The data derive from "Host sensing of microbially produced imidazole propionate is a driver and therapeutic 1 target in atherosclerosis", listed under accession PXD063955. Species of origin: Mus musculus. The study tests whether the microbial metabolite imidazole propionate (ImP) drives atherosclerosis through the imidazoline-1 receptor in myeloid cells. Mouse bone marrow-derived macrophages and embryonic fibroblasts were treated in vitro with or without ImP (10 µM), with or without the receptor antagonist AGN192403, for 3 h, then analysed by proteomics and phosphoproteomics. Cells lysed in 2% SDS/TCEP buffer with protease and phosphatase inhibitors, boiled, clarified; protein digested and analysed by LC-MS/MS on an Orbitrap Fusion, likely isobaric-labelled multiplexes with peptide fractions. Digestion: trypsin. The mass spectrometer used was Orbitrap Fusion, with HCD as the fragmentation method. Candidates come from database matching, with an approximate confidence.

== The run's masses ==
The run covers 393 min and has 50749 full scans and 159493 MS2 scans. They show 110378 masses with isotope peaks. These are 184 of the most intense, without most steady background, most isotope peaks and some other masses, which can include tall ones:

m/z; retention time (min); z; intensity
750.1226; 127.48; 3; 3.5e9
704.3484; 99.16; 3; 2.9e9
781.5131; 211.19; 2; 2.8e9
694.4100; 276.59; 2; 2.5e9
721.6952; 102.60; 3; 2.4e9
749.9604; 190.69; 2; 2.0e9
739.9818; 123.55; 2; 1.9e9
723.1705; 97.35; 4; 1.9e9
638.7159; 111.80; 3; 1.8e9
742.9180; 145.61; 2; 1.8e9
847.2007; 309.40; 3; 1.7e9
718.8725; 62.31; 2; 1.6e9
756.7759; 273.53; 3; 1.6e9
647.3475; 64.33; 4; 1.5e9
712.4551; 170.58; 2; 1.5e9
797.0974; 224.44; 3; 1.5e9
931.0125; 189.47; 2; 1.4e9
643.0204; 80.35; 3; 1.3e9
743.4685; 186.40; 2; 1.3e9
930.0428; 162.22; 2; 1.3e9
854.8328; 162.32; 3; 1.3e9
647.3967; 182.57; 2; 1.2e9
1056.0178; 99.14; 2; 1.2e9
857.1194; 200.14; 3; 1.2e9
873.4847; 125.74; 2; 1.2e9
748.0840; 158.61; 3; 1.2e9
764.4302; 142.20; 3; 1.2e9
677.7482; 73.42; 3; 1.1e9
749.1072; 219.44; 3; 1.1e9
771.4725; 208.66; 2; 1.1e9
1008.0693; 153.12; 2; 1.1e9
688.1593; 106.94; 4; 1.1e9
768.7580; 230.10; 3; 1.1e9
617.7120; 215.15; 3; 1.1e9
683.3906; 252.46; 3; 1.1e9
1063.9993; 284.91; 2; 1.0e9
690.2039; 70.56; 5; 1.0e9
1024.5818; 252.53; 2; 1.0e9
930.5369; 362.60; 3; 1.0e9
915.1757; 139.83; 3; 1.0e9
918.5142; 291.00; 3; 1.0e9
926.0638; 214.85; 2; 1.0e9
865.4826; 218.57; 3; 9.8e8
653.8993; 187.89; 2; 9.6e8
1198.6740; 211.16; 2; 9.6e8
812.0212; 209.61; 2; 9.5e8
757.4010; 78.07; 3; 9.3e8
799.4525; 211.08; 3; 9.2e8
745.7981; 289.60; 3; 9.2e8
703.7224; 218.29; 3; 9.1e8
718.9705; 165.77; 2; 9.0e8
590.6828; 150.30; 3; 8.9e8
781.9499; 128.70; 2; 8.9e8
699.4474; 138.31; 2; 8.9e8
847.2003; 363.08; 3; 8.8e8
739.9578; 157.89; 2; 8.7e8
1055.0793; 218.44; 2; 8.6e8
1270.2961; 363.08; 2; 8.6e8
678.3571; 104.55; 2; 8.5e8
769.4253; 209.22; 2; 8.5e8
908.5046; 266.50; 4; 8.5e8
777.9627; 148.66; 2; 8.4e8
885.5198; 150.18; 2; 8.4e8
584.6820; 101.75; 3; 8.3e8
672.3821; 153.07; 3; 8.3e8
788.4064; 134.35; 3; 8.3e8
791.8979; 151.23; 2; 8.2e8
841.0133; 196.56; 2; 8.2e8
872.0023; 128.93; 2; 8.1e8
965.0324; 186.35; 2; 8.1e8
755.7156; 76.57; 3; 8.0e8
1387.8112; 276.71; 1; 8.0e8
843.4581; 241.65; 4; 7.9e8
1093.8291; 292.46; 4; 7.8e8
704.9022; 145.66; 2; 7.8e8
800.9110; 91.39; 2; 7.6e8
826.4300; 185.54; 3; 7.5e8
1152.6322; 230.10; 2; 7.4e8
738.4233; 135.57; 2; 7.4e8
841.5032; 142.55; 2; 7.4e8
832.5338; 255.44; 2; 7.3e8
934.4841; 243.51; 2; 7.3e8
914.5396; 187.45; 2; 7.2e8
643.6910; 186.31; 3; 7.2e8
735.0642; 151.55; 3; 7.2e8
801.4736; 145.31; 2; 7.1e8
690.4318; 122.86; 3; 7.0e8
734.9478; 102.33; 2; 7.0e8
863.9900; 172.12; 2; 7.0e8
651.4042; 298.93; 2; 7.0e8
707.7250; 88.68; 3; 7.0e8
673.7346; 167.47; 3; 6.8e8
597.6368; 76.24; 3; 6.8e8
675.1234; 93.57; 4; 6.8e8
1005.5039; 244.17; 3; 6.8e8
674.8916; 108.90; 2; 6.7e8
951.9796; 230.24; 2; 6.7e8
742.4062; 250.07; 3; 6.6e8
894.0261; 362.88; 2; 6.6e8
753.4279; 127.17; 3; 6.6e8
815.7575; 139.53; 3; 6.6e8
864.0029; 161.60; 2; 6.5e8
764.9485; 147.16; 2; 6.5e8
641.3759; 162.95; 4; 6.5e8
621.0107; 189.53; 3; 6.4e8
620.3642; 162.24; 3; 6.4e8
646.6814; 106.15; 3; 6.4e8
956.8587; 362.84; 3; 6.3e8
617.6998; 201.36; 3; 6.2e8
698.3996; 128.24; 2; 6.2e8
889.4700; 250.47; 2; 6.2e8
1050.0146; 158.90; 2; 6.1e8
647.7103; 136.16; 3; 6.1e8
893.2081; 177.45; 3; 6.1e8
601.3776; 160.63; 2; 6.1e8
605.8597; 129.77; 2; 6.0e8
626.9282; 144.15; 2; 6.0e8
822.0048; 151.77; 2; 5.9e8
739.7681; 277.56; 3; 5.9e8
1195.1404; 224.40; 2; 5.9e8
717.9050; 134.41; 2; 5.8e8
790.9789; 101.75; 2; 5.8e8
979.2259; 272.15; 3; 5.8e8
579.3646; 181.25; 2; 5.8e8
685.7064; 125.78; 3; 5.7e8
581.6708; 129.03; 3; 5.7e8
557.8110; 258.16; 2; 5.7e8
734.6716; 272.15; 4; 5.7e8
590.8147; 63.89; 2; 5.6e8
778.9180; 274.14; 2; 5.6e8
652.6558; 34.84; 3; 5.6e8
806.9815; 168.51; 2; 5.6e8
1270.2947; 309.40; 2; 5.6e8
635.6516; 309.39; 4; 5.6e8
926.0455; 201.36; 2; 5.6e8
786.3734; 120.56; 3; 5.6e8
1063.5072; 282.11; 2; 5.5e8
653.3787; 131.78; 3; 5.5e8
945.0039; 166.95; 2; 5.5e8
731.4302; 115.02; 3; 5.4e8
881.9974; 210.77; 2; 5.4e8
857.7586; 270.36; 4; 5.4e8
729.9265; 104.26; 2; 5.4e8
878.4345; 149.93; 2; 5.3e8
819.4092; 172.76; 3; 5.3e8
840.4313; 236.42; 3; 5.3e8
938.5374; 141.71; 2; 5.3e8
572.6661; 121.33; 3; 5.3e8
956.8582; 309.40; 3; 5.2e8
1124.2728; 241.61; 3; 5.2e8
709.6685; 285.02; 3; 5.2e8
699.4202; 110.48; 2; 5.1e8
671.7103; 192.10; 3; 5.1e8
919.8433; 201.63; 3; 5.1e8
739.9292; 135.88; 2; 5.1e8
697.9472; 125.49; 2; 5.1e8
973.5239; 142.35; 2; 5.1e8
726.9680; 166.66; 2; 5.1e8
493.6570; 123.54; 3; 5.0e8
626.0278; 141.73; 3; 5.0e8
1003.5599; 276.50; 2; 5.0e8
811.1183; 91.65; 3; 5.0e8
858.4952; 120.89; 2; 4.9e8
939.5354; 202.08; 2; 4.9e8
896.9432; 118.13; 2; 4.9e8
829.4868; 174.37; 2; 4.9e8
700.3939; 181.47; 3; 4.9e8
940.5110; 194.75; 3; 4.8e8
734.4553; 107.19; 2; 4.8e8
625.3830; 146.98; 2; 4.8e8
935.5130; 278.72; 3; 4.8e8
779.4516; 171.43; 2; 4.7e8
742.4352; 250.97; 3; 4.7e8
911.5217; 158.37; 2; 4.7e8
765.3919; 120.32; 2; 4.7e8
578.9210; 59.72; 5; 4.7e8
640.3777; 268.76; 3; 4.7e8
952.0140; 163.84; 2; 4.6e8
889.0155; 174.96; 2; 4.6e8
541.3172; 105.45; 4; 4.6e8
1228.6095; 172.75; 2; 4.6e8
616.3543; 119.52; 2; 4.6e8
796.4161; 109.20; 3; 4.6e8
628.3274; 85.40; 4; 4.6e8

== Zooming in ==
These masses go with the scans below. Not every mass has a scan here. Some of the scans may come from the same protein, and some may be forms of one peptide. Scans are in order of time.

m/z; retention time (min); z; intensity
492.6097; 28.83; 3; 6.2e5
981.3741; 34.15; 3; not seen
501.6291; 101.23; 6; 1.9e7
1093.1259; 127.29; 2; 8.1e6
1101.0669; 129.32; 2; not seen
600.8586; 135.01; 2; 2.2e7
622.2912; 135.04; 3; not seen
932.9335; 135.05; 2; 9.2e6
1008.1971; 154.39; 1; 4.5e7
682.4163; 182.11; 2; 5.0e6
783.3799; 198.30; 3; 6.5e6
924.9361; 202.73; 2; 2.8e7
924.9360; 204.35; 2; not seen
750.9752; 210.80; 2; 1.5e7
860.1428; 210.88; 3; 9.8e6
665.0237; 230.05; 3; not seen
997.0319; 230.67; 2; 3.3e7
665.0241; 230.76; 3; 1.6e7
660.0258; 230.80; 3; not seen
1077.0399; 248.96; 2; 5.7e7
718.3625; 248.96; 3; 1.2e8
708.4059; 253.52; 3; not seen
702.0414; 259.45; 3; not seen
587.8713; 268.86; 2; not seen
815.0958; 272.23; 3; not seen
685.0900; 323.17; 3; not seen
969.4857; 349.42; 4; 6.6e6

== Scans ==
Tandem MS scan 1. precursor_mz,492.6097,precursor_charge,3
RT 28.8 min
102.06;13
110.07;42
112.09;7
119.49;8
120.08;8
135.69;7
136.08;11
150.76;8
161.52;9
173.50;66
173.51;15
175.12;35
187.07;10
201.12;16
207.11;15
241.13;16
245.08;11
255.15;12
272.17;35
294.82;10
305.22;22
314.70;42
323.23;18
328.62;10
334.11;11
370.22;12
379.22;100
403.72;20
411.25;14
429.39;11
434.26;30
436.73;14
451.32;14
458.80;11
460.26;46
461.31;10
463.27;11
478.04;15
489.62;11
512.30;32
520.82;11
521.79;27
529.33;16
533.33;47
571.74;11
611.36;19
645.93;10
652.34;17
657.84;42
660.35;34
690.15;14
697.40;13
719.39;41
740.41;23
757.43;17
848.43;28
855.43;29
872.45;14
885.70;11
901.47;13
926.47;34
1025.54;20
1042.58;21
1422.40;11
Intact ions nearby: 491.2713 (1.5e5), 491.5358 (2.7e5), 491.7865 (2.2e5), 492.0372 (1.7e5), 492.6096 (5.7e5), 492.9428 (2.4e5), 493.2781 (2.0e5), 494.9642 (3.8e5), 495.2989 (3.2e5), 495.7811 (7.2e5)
Putative peptide: [+304.2071]-EVADEVTRPR
Probability correct: 99%
Protein: DNA replication licensing factor MCM5 (Mcm5, P49718)
Marked peaks:
- 379.22: y(6)²⁺
- 533.33: b(2)
- 314.70: y(5)²⁺
- 719.39: b(4)
- 175.12: y(1)
- 272.17: y(2)
- 926.47: y(8)-NH3
- 512.30: y(4)-NH3
- 434.26: b(1)
- 855.43: y(7)-NH3
- 848.43: b(5)
- 521.79: y(9)²⁺
- 740.41: y(6)-NH3
- 305.22: tag ion
- 1025.54: y(9)-NH3
- 611.36: y(5)-NH3
- 757.43: y(6)
- 201.12: int. VT
- 436.73: y(7)²⁺
- 411.25: y(3)-NH3
- 872.45: y(7)
- 102.06: E immonium
- 370.22: y(6)-H2O²⁺
- 255.15: y(2)-NH3
- 245.08: int. DE
- 187.07: int. AD
- 112.09: R-NH3 immonium

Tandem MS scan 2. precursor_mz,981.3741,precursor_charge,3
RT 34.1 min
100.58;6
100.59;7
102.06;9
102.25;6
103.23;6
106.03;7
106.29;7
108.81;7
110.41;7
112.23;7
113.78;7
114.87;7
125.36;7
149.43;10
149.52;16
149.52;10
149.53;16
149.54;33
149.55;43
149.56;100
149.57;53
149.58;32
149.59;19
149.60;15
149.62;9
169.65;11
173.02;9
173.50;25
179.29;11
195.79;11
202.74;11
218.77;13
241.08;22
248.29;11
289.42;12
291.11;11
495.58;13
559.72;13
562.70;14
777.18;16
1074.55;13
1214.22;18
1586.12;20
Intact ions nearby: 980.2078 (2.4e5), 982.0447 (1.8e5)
Putative peptide: unidentified

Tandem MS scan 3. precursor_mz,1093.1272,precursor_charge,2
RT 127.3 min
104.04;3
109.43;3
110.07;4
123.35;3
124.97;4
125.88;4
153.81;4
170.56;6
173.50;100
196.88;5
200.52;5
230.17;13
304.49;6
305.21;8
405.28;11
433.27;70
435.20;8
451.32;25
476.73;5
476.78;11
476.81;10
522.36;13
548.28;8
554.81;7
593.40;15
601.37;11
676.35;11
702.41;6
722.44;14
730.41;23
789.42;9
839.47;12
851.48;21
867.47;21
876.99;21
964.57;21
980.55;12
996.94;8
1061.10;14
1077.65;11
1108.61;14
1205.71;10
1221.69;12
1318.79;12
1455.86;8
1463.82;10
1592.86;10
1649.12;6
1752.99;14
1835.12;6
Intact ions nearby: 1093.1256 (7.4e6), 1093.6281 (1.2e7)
Putative peptide: [+304.2071]-QPAEHLQLLEEAAK[+304.2071]
Probability correct: 99%
Protein: DNA replication licensing factor MCM5 (Mcm5, P49718)
Marked peaks:
- 433.27: b(1)
- 451.32: y(1)
- 730.41: b(4)
- 867.47: b(5)
- 851.48: y(5)
- 876.99: y(13)²⁺
- 964.57: y(6)
- 593.40: y(3)
- 722.44: y(4)
- 1108.61: b(7)
- 1752.99: y(13)
- 522.36: y(2)
- 1221.69: b(8)
- 839.47: a(5)
- 980.55: b(6)
- 1318.79: y(9)
- 1077.65: y(7)
- 601.37: b(3)
- 405.28: a(1)
- 676.35: int. PAEHLQ
- 1205.71: y(8)
- 1463.82: b(10)
- 1592.86: b(11)
- 1455.86: y(10)
- 305.21: tag ion
- 435.20: int. PAEH
- 548.28: int. PAEHL
- 554.81: b(7)²⁺
- 702.41: a(4)
- 110.07: H immonium

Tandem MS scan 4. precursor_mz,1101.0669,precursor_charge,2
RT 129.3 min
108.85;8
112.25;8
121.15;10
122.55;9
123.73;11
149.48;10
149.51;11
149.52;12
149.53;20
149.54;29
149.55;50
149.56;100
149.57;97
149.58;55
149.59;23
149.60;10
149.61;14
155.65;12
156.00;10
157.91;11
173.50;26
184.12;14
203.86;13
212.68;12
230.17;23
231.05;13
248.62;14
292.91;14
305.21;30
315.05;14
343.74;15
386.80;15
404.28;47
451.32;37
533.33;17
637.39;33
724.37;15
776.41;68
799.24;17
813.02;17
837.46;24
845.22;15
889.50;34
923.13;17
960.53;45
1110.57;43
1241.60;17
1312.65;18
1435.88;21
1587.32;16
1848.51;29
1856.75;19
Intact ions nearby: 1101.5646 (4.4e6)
Putative peptide: [+304.2071]-VEQDLAMGTDAEGEK[+304.2071]
Probability correct: 99%
Protein: Syntaxin-binding protein 1 (Stxbp1, O08599)
Marked peaks:
- 776.41: b(4)
- 404.28: b(1)
- 960.53: b(6)
- 1110.57: y(8)
- 451.32: y(1)
- 889.50: b(5)
- 637.39: y(3)
- 305.21: tag ion
- 837.46: y(5)
- 1312.65: y(10)
- 1241.60: y(9)
- 533.33: b(2)

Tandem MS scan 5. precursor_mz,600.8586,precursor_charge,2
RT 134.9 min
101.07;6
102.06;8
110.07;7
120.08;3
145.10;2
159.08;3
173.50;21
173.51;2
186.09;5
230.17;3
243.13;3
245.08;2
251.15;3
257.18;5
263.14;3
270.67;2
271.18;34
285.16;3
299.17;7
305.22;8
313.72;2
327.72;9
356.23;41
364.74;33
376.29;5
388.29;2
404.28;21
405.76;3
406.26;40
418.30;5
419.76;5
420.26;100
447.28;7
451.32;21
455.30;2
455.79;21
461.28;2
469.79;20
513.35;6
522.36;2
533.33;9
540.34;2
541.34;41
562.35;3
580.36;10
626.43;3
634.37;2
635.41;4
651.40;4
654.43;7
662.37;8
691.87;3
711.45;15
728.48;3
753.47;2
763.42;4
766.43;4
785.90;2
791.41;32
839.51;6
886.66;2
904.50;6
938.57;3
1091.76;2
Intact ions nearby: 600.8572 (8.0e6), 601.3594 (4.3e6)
Putative peptide: [+304.2071]-VHIGQVIM
Probability correct: 95%
Protein: Large ribosomal subunit protein uL16 (Rpl10, Q6ZWV3) (or a close relative)
Marked peaks:
- 420.26: b(5)²⁺
- 356.23: b(4)²⁺
- 541.34: b(2)
- 404.28: b(1)
- 469.79: b(6)²⁺
- 711.45: b(4)
- 305.22: tag ion
- 299.17: int. IGQ
- 110.07: H immonium
- 654.43: b(3)
- 839.51: b(5)
- 513.35: a(2)
- 101.07: Q immonium
- 186.09: int. GQ
- 376.29: a(1)
- 285.16: int. GQV
- 251.15: int. HI
- 263.14: y(2)
- 938.57: b(6)
- 626.43: a(3)
- 461.28: b(6)-NH3²⁺

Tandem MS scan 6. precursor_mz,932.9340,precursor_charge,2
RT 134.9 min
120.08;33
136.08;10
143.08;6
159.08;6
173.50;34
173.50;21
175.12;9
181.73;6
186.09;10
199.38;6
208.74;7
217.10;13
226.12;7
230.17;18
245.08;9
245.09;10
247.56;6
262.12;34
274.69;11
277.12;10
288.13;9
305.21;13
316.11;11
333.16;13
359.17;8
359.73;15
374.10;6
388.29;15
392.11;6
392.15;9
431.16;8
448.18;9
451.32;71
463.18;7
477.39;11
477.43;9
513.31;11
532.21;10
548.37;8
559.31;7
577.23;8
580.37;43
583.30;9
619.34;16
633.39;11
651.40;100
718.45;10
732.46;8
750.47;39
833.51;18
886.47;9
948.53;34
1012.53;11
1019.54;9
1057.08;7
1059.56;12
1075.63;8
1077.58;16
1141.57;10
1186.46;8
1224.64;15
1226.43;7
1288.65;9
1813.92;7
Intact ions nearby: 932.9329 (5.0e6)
Putative peptide: FNADEFEDM[+15.9949]VAEK[+304.2071]
Probability correct: 99%
Protein: Large ribosomal subunit protein uL16 (Rpl10, Q6ZWV3)
Marked peaks:
- 651.40: y(3)
- 451.32: y(1)
- 580.37: y(2)
- 750.47: y(4)
- 262.12: b(2)
- 948.53: y(6)-CH4SO
- 120.08: F immonium
- 833.51: y(5)-CH4SO
- 1077.58: y(7)-CH4SO
- 1224.64: y(8)-CH4SO
- 333.16: b(3)
- 305.21: tag ion
- 633.39: y(3)-H2O
- 1012.53: y(6)
- 316.11: int. ADE
- 245.09: b(2)-NH3
- 186.09: int. NA
- 1141.57: y(7)
- 277.12: int. EF
- 1288.65: y(8)
- 448.18: b(4)
- 245.08: int. DE
- 392.15: int. DEF
- 431.16: b(4)-NH3
- 732.46: y(4)-H2O
- 577.23: b(5)
- 463.18: int. ADEF
- 392.11: int. EDM[+15.9949]
- 374.10: int. EDM[+15.9949]-H2O

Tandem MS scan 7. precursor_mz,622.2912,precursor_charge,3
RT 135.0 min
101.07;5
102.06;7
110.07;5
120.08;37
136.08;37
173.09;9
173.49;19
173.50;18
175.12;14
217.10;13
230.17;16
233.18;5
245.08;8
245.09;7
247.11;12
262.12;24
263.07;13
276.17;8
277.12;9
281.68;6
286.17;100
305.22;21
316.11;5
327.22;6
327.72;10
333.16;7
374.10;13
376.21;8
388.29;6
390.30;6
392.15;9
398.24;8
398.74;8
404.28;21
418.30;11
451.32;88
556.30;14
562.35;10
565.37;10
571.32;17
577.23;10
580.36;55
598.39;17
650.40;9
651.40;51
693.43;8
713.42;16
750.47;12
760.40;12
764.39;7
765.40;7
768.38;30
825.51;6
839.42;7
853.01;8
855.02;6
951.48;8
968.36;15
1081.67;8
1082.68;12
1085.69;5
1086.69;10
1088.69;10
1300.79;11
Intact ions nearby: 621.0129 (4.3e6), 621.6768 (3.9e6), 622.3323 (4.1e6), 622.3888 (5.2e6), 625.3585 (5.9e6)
The same neutral mass as scan 6, in a different charge state and at about the same time. Shared peaks include that scan's b(2), b(3), b(5), y(1), y(2), y(3) and y(4).
Putative peptide: FNADEFEDM[+15.9949]VAEK[+304.2071]
Probability correct: 99%
Protein: Large ribosomal subunit protein uL16 (Rpl10, Q6ZWV3)
Marked peaks:
- 451.32: y(1)
- 580.36: y(2)
- 651.40: y(3)
- 120.08: F immonium
- 262.12: b(2)
- 305.22: tag ion
- 968.36: b(8)
- 750.47: y(4)
- 562.35: y(2)-H2O
- 577.23: b(5)
- 392.15: int. DEF
- 333.16: b(3)
- 245.09: b(2)-NH3
- 102.06: E immonium
- 281.68: y(2)-H2O²⁺
- 316.11: int. ADE

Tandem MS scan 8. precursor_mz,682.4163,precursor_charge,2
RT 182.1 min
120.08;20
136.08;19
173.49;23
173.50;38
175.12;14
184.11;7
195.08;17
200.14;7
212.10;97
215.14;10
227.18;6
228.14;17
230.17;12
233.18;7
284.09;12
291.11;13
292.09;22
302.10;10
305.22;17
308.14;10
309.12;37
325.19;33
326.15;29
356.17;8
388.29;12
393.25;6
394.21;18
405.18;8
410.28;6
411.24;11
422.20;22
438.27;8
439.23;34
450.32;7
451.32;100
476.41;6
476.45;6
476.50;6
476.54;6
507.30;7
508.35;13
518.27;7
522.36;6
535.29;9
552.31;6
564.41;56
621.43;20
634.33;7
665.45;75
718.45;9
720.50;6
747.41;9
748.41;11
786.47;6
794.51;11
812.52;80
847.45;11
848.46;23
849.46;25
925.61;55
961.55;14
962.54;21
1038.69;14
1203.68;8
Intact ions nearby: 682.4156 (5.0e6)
Putative peptide: NPNLLFTLK[+304.2071]
Probability correct: 99%
Protein: Ran-binding protein 9 (Ranbp9, P69566)
Marked peaks:
- 451.32: y(1)
- 212.10: b(2)
- 812.52: y(4)
- 665.45: y(3)
- 564.41: y(2)
- 925.61: y(5)
- 309.12: b(3)-NH3
- 439.23: b(4)
- 325.19: int. PNL
- 326.15: b(3)
- 422.20: b(4)-NH3
- 120.08: F immonium
- 305.22: tag ion
- 195.08: b(2)-NH3
- 228.14: int. NL
- 1038.69: y(6)
- 411.24: a(4)
- 794.51: y(4)-H2O
- 308.14: b(3)-H2O
- 215.14: int. TL
- 535.29: b(5)-NH3
- 438.27: int. PNLL
- 200.14: int. NL-CO
- 184.11: a(2)
- 552.31: b(5)
- 227.18: int. LL

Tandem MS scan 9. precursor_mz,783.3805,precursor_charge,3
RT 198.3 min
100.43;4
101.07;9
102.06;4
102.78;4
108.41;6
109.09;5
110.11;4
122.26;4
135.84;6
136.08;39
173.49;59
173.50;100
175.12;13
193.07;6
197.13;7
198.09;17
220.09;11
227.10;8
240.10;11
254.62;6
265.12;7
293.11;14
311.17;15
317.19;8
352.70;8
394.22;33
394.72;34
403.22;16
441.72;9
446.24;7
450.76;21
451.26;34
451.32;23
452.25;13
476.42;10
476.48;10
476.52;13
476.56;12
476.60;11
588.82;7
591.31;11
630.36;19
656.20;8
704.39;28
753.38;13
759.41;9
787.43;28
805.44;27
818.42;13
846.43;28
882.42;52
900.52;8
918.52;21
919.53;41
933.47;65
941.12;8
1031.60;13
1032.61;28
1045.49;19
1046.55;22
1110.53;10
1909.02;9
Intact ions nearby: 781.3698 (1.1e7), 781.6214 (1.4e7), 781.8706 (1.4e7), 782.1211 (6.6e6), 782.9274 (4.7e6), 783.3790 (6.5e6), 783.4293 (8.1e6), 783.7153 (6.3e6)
Putative peptide: [+304.2071]-M[+15.9949]VSDEYEQLSSEALEAAR
Probability correct: 99%
Protein: Large ribosomal subunit protein uL16 (Rpl10, Q6ZWV3) (or a close relative)
Marked peaks:
- 933.47: y(9)
- 882.42: b(5)
- 136.08: Y immonium
- 846.43: y(8)
- 1046.55: y(10)
- 1045.49: b(6)
- 630.36: y(6)
- 452.25: b(1)
- 753.38: b(4)
- 175.12: y(1)
- 1110.53: b(7)-CH4SO
- 101.07: Q immonium
- 759.41: y(7)
- 317.19: y(3)
- 446.24: y(4)
- 102.06: E immonium

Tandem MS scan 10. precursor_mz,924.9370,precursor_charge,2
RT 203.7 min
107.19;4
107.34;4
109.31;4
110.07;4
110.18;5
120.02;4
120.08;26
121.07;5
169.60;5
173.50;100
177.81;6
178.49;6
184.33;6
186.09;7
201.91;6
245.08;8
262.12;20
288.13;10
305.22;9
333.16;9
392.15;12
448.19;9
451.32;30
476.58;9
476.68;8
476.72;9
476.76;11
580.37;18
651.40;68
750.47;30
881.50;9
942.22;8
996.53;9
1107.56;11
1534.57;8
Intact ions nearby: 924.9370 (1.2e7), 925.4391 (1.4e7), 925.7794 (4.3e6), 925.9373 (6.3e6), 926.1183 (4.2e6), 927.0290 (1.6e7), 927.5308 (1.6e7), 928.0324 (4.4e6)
Compared with scan 7, the neutral mass is about 15.99 Da lighter. The peaks in common include scan 7's b(2), b(3), y(1), y(2), y(3) and y(4).
Putative peptide: FNADEFEDMVAEK[+304.2071]
Probability correct: 99%
Protein: Large ribosomal subunit protein uL16 (Rpl10, Q6ZWV3)
Marked peaks:
- 651.40: y(3)
- 750.47: y(4)
- 451.32: y(1)
- 120.08: F immonium
- 262.12: b(2)
- 580.37: y(2)
- 392.15: int. DEF
- 1107.56: y(7)-H2O
- 305.22: tag ion
- 448.19: b(4)
- 333.16: b(3)
- 996.53: y(6)
- 881.50: y(5)
- 245.08: int. DE
- 186.09: int. NA

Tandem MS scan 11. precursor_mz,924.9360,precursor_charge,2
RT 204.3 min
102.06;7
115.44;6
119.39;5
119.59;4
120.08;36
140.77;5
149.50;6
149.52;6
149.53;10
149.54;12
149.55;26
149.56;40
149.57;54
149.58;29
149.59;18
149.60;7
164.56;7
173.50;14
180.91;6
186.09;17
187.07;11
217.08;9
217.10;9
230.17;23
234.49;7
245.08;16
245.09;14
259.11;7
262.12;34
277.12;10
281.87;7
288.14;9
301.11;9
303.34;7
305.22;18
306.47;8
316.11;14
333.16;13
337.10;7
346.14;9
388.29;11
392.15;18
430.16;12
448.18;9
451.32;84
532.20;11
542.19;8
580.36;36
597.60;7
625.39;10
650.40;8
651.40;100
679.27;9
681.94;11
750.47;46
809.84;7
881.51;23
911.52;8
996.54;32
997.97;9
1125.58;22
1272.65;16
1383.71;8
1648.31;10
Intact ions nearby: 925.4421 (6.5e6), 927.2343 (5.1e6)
Same precursor as scan 10. Recurring here: that scan's b(3), b(4), y(1), y(2), y(3), y(4), y(5) and y(6).
Putative peptide: FNADEFEDMVAEK[+304.2071]
Probability correct: 99%
Protein: Large ribosomal subunit protein uL16 (Rpl10, Q6ZWV3)
Marked peaks:
- 651.40: y(3)
- 451.32: y(1)
- 750.47: y(4)
- 120.08: F immonium
- 580.36: y(2)
- 262.12: b(2)
- 996.54: y(6)
- 881.51: y(5)
- 1125.58: y(7)
- 305.22: tag ion
- 392.15: int. DEF
- 186.09: int. NA
- 1272.65: y(8)
- 245.08: int. DE
- 316.11: int. ADE
- 245.09: b(2)-NH3
- 333.16: b(3)
- 430.16: int. NADE
- 187.07: int. AD
- 277.12: int. EF
- 346.14: int. DMV
- 448.18: b(4)
- 217.08: int. DE-CO
- 301.11: int. NAD
- 102.06: E immonium
- 259.11: int. EF-H2O

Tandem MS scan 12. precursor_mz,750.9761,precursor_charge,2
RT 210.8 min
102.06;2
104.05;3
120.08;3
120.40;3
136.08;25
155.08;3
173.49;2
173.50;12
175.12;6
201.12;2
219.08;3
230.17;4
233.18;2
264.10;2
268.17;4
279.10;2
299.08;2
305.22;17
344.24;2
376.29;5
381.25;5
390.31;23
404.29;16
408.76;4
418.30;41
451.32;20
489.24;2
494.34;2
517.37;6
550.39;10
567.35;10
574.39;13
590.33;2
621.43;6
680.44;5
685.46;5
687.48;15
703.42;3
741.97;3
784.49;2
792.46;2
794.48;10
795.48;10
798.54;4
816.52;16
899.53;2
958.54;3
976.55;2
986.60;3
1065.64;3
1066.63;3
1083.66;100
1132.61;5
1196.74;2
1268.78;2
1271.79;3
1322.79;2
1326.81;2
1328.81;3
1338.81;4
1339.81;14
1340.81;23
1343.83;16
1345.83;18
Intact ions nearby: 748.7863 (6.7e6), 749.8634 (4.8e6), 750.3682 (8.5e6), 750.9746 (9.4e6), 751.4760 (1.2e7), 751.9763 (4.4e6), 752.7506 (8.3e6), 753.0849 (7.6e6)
Putative peptide: [+304.2071]-IPGIIISASAVR
Probability correct: 99%
Protein: DNA replication licensing factor MCM5 (Mcm5, P49718)
Marked peaks:
- 1083.66: y(11)
- 418.30: b(1)
- 390.31: a(1)
- 305.22: tag ion
- 175.12: y(1)
- 685.46: b(4)
- 381.25: int. PGII
- 798.54: b(5)
- 268.17: int. PGI
- 986.60: y(10)
- 1065.64: y(11)-H2O
- 741.97: precursor-H2O²⁺
- 1066.63: y(11)-NH3
- 703.42: y(7)
- 590.33: y(6)
- 494.34: int. PGIII
Further peaks fit a co-eluting peptide: [+304.2071]-VIGIEC[+57.0215]SSISDYAVK[+304.2071] (3+), giving y(1) 451.32, b(2) 517.37, y(2) 550.39, b(3) 574.39, y(3) 621.43, b(4) 687.48, y(4) 784.49, b(5) 816.52, y(5) 899.53, b(6) 976.55

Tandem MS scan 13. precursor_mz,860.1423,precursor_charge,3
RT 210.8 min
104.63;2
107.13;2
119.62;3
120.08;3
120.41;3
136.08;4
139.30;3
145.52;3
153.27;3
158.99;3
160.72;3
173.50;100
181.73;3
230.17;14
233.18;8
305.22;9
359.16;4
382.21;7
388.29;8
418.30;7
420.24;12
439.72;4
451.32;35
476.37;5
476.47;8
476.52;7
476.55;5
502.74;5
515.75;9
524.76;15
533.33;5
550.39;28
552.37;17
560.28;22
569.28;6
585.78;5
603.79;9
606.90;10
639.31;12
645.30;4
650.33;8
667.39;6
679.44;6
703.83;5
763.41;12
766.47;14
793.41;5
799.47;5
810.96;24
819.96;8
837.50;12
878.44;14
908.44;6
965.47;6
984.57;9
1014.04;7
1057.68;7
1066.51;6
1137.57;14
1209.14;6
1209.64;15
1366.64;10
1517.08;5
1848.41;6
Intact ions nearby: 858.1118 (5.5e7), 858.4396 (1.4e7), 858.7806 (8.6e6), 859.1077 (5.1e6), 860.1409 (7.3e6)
Putative peptide: [+304.2071]-DIMEDTIEDK[+304.2071]LDTK[+304.2071]
Probability correct: 99%
Protein: Syntaxin-binding protein 1 (Stxbp1, O08599)
Marked peaks:
- 451.32: y(1)
- 552.37: y(2)
- 420.24: b(1)
- 1366.64: b(9)
- 606.90: y(5)²⁺
- 305.22: tag ion
- 1014.04: b(12)²⁺
- 908.44: b(5)
- 667.39: y(3)
- 533.33: b(2)
- 793.41: b(4)

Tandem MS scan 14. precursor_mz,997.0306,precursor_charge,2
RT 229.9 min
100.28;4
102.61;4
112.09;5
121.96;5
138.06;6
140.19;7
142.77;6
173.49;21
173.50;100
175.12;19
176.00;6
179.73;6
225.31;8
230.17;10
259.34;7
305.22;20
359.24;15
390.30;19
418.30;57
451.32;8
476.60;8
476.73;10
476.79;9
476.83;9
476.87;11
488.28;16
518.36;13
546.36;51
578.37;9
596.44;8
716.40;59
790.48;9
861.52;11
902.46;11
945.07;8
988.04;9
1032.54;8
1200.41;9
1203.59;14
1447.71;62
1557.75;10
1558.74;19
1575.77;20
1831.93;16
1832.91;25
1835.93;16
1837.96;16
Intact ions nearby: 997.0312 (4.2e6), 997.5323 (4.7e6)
Putative peptide: [+304.2071]-LQPFATEADVEEALR
Probability correct: 99%
Protein: DNA replication licensing factor MCM5 (Mcm5, P49718)
Marked peaks:
- 1447.71: y(13)
- 716.40: y(6)
- 418.30: b(1)
- 546.36: b(2)
- 1575.77: y(14)
- 305.22: tag ion
- 175.12: y(1)
- 1558.74: y(14)-NH3
- 390.30: a(1)
- 488.28: y(4)
- 359.24: y(3)
- 1203.59: y(11)
- 518.36: a(2)
- 902.46: y(8)
- 861.52: b(5)
- 1557.75: y(14)-H2O
- 988.04: precursor-H2O²⁺
- 790.48: b(4)
- 112.09: R-NH3 immonium

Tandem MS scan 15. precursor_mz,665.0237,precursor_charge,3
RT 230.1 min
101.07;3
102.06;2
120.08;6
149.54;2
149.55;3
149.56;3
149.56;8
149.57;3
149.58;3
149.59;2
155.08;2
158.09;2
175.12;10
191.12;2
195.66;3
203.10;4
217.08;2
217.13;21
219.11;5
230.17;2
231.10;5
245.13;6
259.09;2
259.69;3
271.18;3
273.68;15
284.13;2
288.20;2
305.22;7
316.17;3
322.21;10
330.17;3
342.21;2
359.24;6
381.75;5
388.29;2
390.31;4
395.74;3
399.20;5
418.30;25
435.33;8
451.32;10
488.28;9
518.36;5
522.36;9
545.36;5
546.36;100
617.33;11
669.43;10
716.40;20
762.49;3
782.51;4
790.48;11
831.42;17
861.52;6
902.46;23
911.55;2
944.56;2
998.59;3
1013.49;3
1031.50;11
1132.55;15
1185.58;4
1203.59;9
The same neutral mass as scan 14, at another charge and at about the same time. Shared peaks include that scan's b(4), b(5), y(1), y(3), y(4), y(6), y(8) and y(11).
Putative peptide: [+304.2071]-LQPFATEADVEEALR
Probability correct: 99%
Protein: DNA replication licensing factor MCM5 (Mcm5, P49718)
Marked peaks:
- 546.36: b(2)
- 418.30: b(1)
- 902.46: y(8)
- 217.13: int. PF-CO
- 716.40: y(6)
- 831.42: y(7)
- 1132.55: y(10)
- 790.48: b(4)
- 617.33: y(5)
- 1031.50: y(9)
- 175.12: y(1)
- 1203.59: y(11)
- 488.28: y(4)
- 305.22: tag ion
- 120.08: F immonium
- 861.52: b(5)
- 245.13: int. PF
- 359.24: y(3)
- 518.36: a(2)
- 219.11: int. FA
- 231.10: int. TE
- 390.31: a(1)
- 203.10: int. TE-CO
- 1185.58: y(11)-H2O
- 101.07: Q immonium
- 316.17: int. PFA
- 271.18: y(2)-NH3
- 1013.49: y(9)-H2O
- 762.49: a(4)
- 102.06: E immonium
- 944.56: b(6)-H2O
- 288.20: y(2)
- 191.12: int. FA-CO
- 158.09: y(1)-NH3
- 342.21: y(3)-NH3
- 259.09: int. EE

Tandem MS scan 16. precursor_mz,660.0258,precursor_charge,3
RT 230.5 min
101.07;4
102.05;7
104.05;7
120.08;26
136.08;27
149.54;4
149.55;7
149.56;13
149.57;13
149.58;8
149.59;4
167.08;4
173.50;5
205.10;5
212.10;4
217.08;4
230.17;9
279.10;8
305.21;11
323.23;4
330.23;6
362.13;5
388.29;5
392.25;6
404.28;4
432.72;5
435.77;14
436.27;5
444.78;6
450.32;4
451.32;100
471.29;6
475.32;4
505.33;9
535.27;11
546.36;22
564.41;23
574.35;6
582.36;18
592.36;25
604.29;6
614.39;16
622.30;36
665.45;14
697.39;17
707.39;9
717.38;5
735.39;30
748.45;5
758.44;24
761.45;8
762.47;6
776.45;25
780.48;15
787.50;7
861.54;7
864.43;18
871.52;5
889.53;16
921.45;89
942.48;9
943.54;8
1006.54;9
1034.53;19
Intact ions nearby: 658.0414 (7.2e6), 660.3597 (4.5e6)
Putative peptide: [+304.2071]-SISPSIFGGMDMK[+304.2071]
Probability correct: 99%
Protein: DNA replication licensing factor MCM5 (Mcm5, P49718)
Marked peaks:
- 451.32: y(1)
- 120.08: F immonium
- 776.45: b(5)
- 592.36: b(3)
- 758.44: b(5)-H2O
- 582.36: y(2)
- 697.39: y(3)
- 889.53: b(6)
- 305.21: tag ion
- 505.33: b(2)
- 942.48: y(6)
- 861.54: a(6)
- 104.05: M immonium
- 574.35: b(3)-H2O
- 392.25: b(1)
- 871.52: b(6)-H2O
- 748.45: a(5)
Further peaks fit a co-eluting peptide: [+304.2071]-DDSIEGIYDTLK[+304.2071] (3+), giving b(2) 535.27, y(2) 564.41, b(3) 622.30, y(3) 665.45, b(4) 735.39, y(4) 780.48, b(5) 864.43, b(6) 921.45, y(5) 943.54, b(7) 1034.53

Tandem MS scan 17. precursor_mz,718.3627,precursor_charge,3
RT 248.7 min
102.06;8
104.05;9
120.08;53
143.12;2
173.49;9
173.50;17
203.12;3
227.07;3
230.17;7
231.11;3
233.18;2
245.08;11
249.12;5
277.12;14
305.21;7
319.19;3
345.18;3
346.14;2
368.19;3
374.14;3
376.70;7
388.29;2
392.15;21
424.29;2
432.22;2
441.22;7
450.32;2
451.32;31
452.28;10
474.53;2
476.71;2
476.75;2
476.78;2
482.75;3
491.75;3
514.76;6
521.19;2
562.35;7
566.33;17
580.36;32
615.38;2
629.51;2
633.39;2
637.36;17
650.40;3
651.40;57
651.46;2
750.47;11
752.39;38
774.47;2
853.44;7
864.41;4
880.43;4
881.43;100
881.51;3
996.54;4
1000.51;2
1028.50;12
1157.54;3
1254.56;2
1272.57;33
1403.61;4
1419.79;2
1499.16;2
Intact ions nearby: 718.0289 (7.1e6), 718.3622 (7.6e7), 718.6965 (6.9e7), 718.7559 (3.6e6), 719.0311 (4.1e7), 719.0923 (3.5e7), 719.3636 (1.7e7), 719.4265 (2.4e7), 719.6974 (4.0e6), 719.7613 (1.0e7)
Against scan 10, this peptide measures about 304.21 Da heavier. Recurring here: that scan's y(1), y(2), y(3), y(4), y(5) and y(6). Shifted by that mass: that scan's b(2) to 566.33, b(3) to 637.36, b(4) to 752.39.
Putative peptide: [+304.2071]-FNADEFEDMVAEK[+304.2071]
Probability correct: 99%
Protein: Large ribosomal subunit protein uL16 (Rpl10, Q6ZWV3)
Marked peaks:
- 881.43: b(5)
- 651.40: y(3)
- 120.08: F immonium
- 752.39: b(4)
- 1272.57: b(8)
- 580.36: y(2)
- 451.32: y(1)
- 392.15: int. DEF
- 566.33: b(2)
- 637.36: b(3)
- 277.12: int. EF
- 1028.50: b(6)
- 245.08: int. DE
- 750.47: y(4)
- 452.28: b(1)
- 104.05: M immonium
- 102.06: E immonium
- 305.21: tag ion
- 853.44: a(5)
- 562.35: y(2)-H2O
- 249.12: int. EF-CO
- 996.54: y(6)
- 864.41: b(5)-NH3
- 1403.61: b(9)
- 374.14: int. DEF-H2O
- 227.07: int. DE-H2O
- 1157.54: b(7)
- 881.51: y(5)
- 424.29: a(1)
- 1000.51: a(6)
- 1254.56: b(8)-H2O
- 346.14: int. DMV
- 633.39: y(3)-H2O
- 521.19: int. DEFE

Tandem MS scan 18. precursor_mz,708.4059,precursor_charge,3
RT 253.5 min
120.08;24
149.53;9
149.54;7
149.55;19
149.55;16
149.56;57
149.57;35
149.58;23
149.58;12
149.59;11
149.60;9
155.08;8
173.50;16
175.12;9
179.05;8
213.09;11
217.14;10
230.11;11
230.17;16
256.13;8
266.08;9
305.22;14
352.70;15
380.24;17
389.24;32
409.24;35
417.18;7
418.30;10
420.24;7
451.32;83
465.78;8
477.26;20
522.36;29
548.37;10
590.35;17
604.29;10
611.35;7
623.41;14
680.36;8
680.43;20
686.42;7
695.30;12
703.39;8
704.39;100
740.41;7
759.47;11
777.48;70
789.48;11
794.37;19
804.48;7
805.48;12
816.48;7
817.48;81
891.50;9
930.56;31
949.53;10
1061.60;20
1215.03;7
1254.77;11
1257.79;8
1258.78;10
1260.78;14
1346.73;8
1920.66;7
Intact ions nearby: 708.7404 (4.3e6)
Putative peptide: [+304.2071]-GDINLLMLGDPGTAK[+304.2071]
Probability correct: 99%
Protein: DNA replication licensing factor MCM5 (Mcm5, P49718)
Marked peaks:
- 704.39: b(4)
- 451.32: y(1)
- 817.48: b(5)
- 777.48: y(5)
- 389.24: y(5)²⁺
- 930.56: b(6)
- 522.36: y(2)
- 680.43: y(4)
- 1061.60: b(7)
- 477.26: b(2)
- 590.35: b(3)
- 380.24: y(5)-H2O²⁺
- 305.22: tag ion
- 623.41: y(3)
- 759.47: y(5)-H2O
- 213.09: int. DP
- 789.48: a(5)
- 230.11: int. GTA
- 949.53: y(7)
- 1346.73: b(10)
- 256.13: int. PGT
- 155.08: int. PG
- 417.18: int. MLGD

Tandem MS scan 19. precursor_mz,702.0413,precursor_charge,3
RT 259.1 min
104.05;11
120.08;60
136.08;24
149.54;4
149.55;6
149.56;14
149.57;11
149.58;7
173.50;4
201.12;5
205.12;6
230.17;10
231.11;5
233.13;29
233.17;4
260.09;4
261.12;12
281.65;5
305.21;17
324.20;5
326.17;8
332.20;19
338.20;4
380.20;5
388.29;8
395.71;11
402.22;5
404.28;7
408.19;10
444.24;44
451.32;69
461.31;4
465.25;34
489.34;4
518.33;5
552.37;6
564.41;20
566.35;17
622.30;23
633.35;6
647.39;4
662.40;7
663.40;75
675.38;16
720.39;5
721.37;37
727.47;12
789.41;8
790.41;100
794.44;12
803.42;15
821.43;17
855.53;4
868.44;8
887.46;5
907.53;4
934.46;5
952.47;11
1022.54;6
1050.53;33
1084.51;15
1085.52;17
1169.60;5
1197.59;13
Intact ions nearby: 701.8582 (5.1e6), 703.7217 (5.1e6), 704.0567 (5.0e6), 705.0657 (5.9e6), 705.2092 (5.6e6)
Putative peptide: [+304.2071]-C[+57.0215]PLDPYFIMPDK[+304.2071]
Probability correct: 99%
Protein: DNA replication licensing factor MCM5 (Mcm5, P49718)
Marked peaks:
- 790.41: b(4)
- 663.40: y(3)
- 451.32: y(1)
- 120.08: F immonium
- 465.25: b(1)
- 1050.53: b(6)
- 233.13: int. PY-CO
- 136.08: Y immonium
- 332.20: y(3)²⁺
- 566.35: y(2)
- 305.21: tag ion
- 675.38: b(3)
- 1197.59: b(7)
- 261.12: int. PY
- 794.44: y(4)
- 104.05: M immonium
- 408.19: int. PYF
- 326.17: int. PLD
- 1022.54: a(6)
- 887.46: b(5)
- 1169.60: a(7)
- 907.53: y(5)
- 647.39: a(3)

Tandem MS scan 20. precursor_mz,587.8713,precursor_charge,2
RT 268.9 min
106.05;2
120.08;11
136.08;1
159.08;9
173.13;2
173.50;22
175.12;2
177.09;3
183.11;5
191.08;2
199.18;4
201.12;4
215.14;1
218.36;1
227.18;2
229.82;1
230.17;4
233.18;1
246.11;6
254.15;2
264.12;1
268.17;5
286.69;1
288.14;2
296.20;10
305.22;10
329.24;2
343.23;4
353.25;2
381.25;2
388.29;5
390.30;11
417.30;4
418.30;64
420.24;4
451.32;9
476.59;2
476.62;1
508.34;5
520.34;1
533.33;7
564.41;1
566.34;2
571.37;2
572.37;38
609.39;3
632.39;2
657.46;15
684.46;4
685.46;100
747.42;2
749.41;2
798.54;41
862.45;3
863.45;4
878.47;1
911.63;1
Compared with scan 12, this peptide measures about 326.21 Da lighter. The peaks in common include that scan's b(1), b(4) and b(5). Moved by the same mass: that scan's y(6) to 264.12 (y(3) here).
Putative peptide: [+304.2071]-IPGIIISAS
Probability correct: 99%
Protein: DNA replication licensing factor MCM5 (Mcm5, P49718)
Marked peaks:
- 685.46: b(4)
- 418.30: b(1)
- 798.54: b(5)
- 572.37: b(3)
- 657.46: a(4)
- 390.30: a(1)
- 305.22: tag ion
- 159.08: y(2)-H2O
- 246.11: y(3)-H2O
- 268.17: int. PGI
- 183.11: int. IS-H2O
- 201.12: int. IS
- 199.18: int. II-CO
- 177.09: y(2)
- 227.18: int. II
- 381.25: int. PGII
- 106.05: y(1)
- 173.13: int. IS-CO
- 911.63: b(6)
- 264.12: y(3)

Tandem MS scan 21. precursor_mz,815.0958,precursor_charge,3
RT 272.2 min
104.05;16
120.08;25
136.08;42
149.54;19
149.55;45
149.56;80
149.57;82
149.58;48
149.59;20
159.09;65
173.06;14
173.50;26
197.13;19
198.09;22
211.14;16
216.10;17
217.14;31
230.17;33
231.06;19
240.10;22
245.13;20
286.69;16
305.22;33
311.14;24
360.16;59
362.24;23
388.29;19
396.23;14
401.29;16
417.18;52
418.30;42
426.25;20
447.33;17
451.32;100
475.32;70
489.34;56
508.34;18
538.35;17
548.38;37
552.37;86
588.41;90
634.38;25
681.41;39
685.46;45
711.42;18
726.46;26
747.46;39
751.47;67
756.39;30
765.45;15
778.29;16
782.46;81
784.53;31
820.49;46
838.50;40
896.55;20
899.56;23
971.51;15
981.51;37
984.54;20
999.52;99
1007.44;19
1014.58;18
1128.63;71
Putative peptide: unidentified

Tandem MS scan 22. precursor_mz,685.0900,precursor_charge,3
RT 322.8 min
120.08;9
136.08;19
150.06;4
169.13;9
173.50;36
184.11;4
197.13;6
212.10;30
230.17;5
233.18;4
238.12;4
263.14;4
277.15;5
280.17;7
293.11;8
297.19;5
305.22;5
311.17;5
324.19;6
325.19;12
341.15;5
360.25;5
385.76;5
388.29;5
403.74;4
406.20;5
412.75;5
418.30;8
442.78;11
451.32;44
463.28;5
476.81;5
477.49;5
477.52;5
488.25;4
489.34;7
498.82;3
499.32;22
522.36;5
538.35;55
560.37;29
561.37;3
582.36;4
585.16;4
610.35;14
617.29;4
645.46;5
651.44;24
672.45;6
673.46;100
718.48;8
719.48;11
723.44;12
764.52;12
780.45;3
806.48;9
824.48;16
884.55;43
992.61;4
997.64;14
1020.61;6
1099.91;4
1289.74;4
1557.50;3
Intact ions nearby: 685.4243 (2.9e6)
Putative peptide: [+304.2071]-LAALPNIYELISK[+304.2071]
Probability correct: 99%
Protein: DNA replication licensing factor MCM5 (Mcm5, P49718)
Marked peaks:
- 673.46: b(4)
- 538.35: y(2)
- 451.32: y(1)
- 884.55: b(6)
- 212.10: int. PN
- 560.37: b(3)
- 651.44: y(3)
- 136.08: Y immonium
- 997.64: b(7)
- 325.19: int. LPN
- 764.52: y(4)
- 293.11: int. YE
- 418.30: b(1)
- 489.34: b(2)
- 305.22: tag ion
- 406.20: int. IYE
- 277.15: int. IY
- 645.46: a(4)
- 617.29: int. PNIYE
- 488.25: int. PNIY
- 1289.74: b(9)
- 184.11: int. PN-CO

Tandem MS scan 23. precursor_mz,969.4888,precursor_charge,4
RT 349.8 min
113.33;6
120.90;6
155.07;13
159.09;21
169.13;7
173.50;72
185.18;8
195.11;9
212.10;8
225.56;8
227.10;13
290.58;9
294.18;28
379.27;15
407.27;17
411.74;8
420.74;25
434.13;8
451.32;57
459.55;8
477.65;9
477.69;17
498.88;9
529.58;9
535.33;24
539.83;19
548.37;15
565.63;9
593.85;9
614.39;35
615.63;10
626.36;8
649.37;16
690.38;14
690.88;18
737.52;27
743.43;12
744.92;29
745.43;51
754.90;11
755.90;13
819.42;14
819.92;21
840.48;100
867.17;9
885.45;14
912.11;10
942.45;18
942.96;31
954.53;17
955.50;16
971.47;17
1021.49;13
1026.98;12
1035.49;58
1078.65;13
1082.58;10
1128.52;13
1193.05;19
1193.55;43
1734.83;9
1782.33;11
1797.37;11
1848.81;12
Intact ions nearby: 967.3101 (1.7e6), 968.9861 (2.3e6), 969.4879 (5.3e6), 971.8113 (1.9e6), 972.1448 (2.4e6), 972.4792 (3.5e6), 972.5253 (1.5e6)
Putative peptide: no reliable match

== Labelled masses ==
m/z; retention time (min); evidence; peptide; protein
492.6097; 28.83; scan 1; [+304.2071]-EVADEVTRPR; Mcm5
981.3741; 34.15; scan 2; unassigned; -
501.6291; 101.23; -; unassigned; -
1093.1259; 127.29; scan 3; [+304.2071]-QPAEHLQLLEEAAK[+304.2071]; Mcm5
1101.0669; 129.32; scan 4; [+304.2071]-VEQDLAMGTDAEGEK[+304.2071]; Stxbp1
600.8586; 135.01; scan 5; [+304.2071]-VHIGQVIM; Rpl10 (or a close relative)
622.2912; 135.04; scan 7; FNADEFEDM[+15.9949]VAEK[+304.2071]; Rpl10
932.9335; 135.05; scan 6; FNADEFEDM[+15.9949]VAEK[+304.2071]; Rpl10
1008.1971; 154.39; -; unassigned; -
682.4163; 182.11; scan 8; NPNLLFTLK[+304.2071]; Ranbp9
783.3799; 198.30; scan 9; [+304.2071]-M[+15.9949]VSDEYEQLSSEALEAAR; Rpl10 (or a close relative)
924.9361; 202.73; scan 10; FNADEFEDMVAEK[+304.2071]; Rpl10
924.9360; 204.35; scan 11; FNADEFEDMVAEK[+304.2071]; Rpl10
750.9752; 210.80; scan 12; [+304.2071]-IPGIIISASAVR; Mcm5
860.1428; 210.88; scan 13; [+304.2071]-DIMEDTIEDK[+304.2071]LDTK[+304.2071]; Stxbp1
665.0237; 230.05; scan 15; [+304.2071]-LQPFATEADVEEALR; Mcm5
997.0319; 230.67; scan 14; [+304.2071]-LQPFATEADVEEALR; Mcm5
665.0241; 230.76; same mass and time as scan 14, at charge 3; [+304.2071]-LQPFATEADVEEALR; Mcm5
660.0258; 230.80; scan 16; [+304.2071]-SISPSIFGGMDMK[+304.2071]; Mcm5
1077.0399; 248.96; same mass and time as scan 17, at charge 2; [+304.2071]-FNADEFEDMVAEK[+304.2071]; Rpl10
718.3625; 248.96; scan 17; [+304.2071]-FNADEFEDMVAEK[+304.2071]; Rpl10
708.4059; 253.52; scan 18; [+304.2071]-GDINLLMLGDPGTAK[+304.2071]; Mcm5
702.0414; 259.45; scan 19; [+304.2071]-C[+57.0215]PLDPYFIMPDK[+304.2071]; Mcm5
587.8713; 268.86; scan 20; [+304.2071]-IPGIIISAS; Mcm5
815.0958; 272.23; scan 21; unassigned; -
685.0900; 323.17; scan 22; [+304.2071]-LAALPNIYELISK[+304.2071]; Mcm5
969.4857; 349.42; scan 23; unassigned; -

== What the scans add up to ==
- Scans 1, 3, 12, 14, 15, 16, 18, 19, 20 and 22: 9 peptides of DNA replication licensing factor MCM5 (Mcm5, P49718). These scans cover residues 91-114, 151-162, 207-218, 325-350, 373-387 and 628-642 of its 734 residues.
- Scans 4 and 13: 2 peptides of Syntaxin-binding protein 1 (Stxbp1, O08599). These scans cover residues 368-382 and 484-497 of its 594 residues.
- Scans 5, 6, 7, 9, 10, 11 and 17: 3 peptides of Large ribosomal subunit protein uL16 (Rpl10, Q6ZWV3). These scans cover residues 52-69, 129-136 and 176-188 of its 214 residues. 2 of the peptides could also come from a close relative.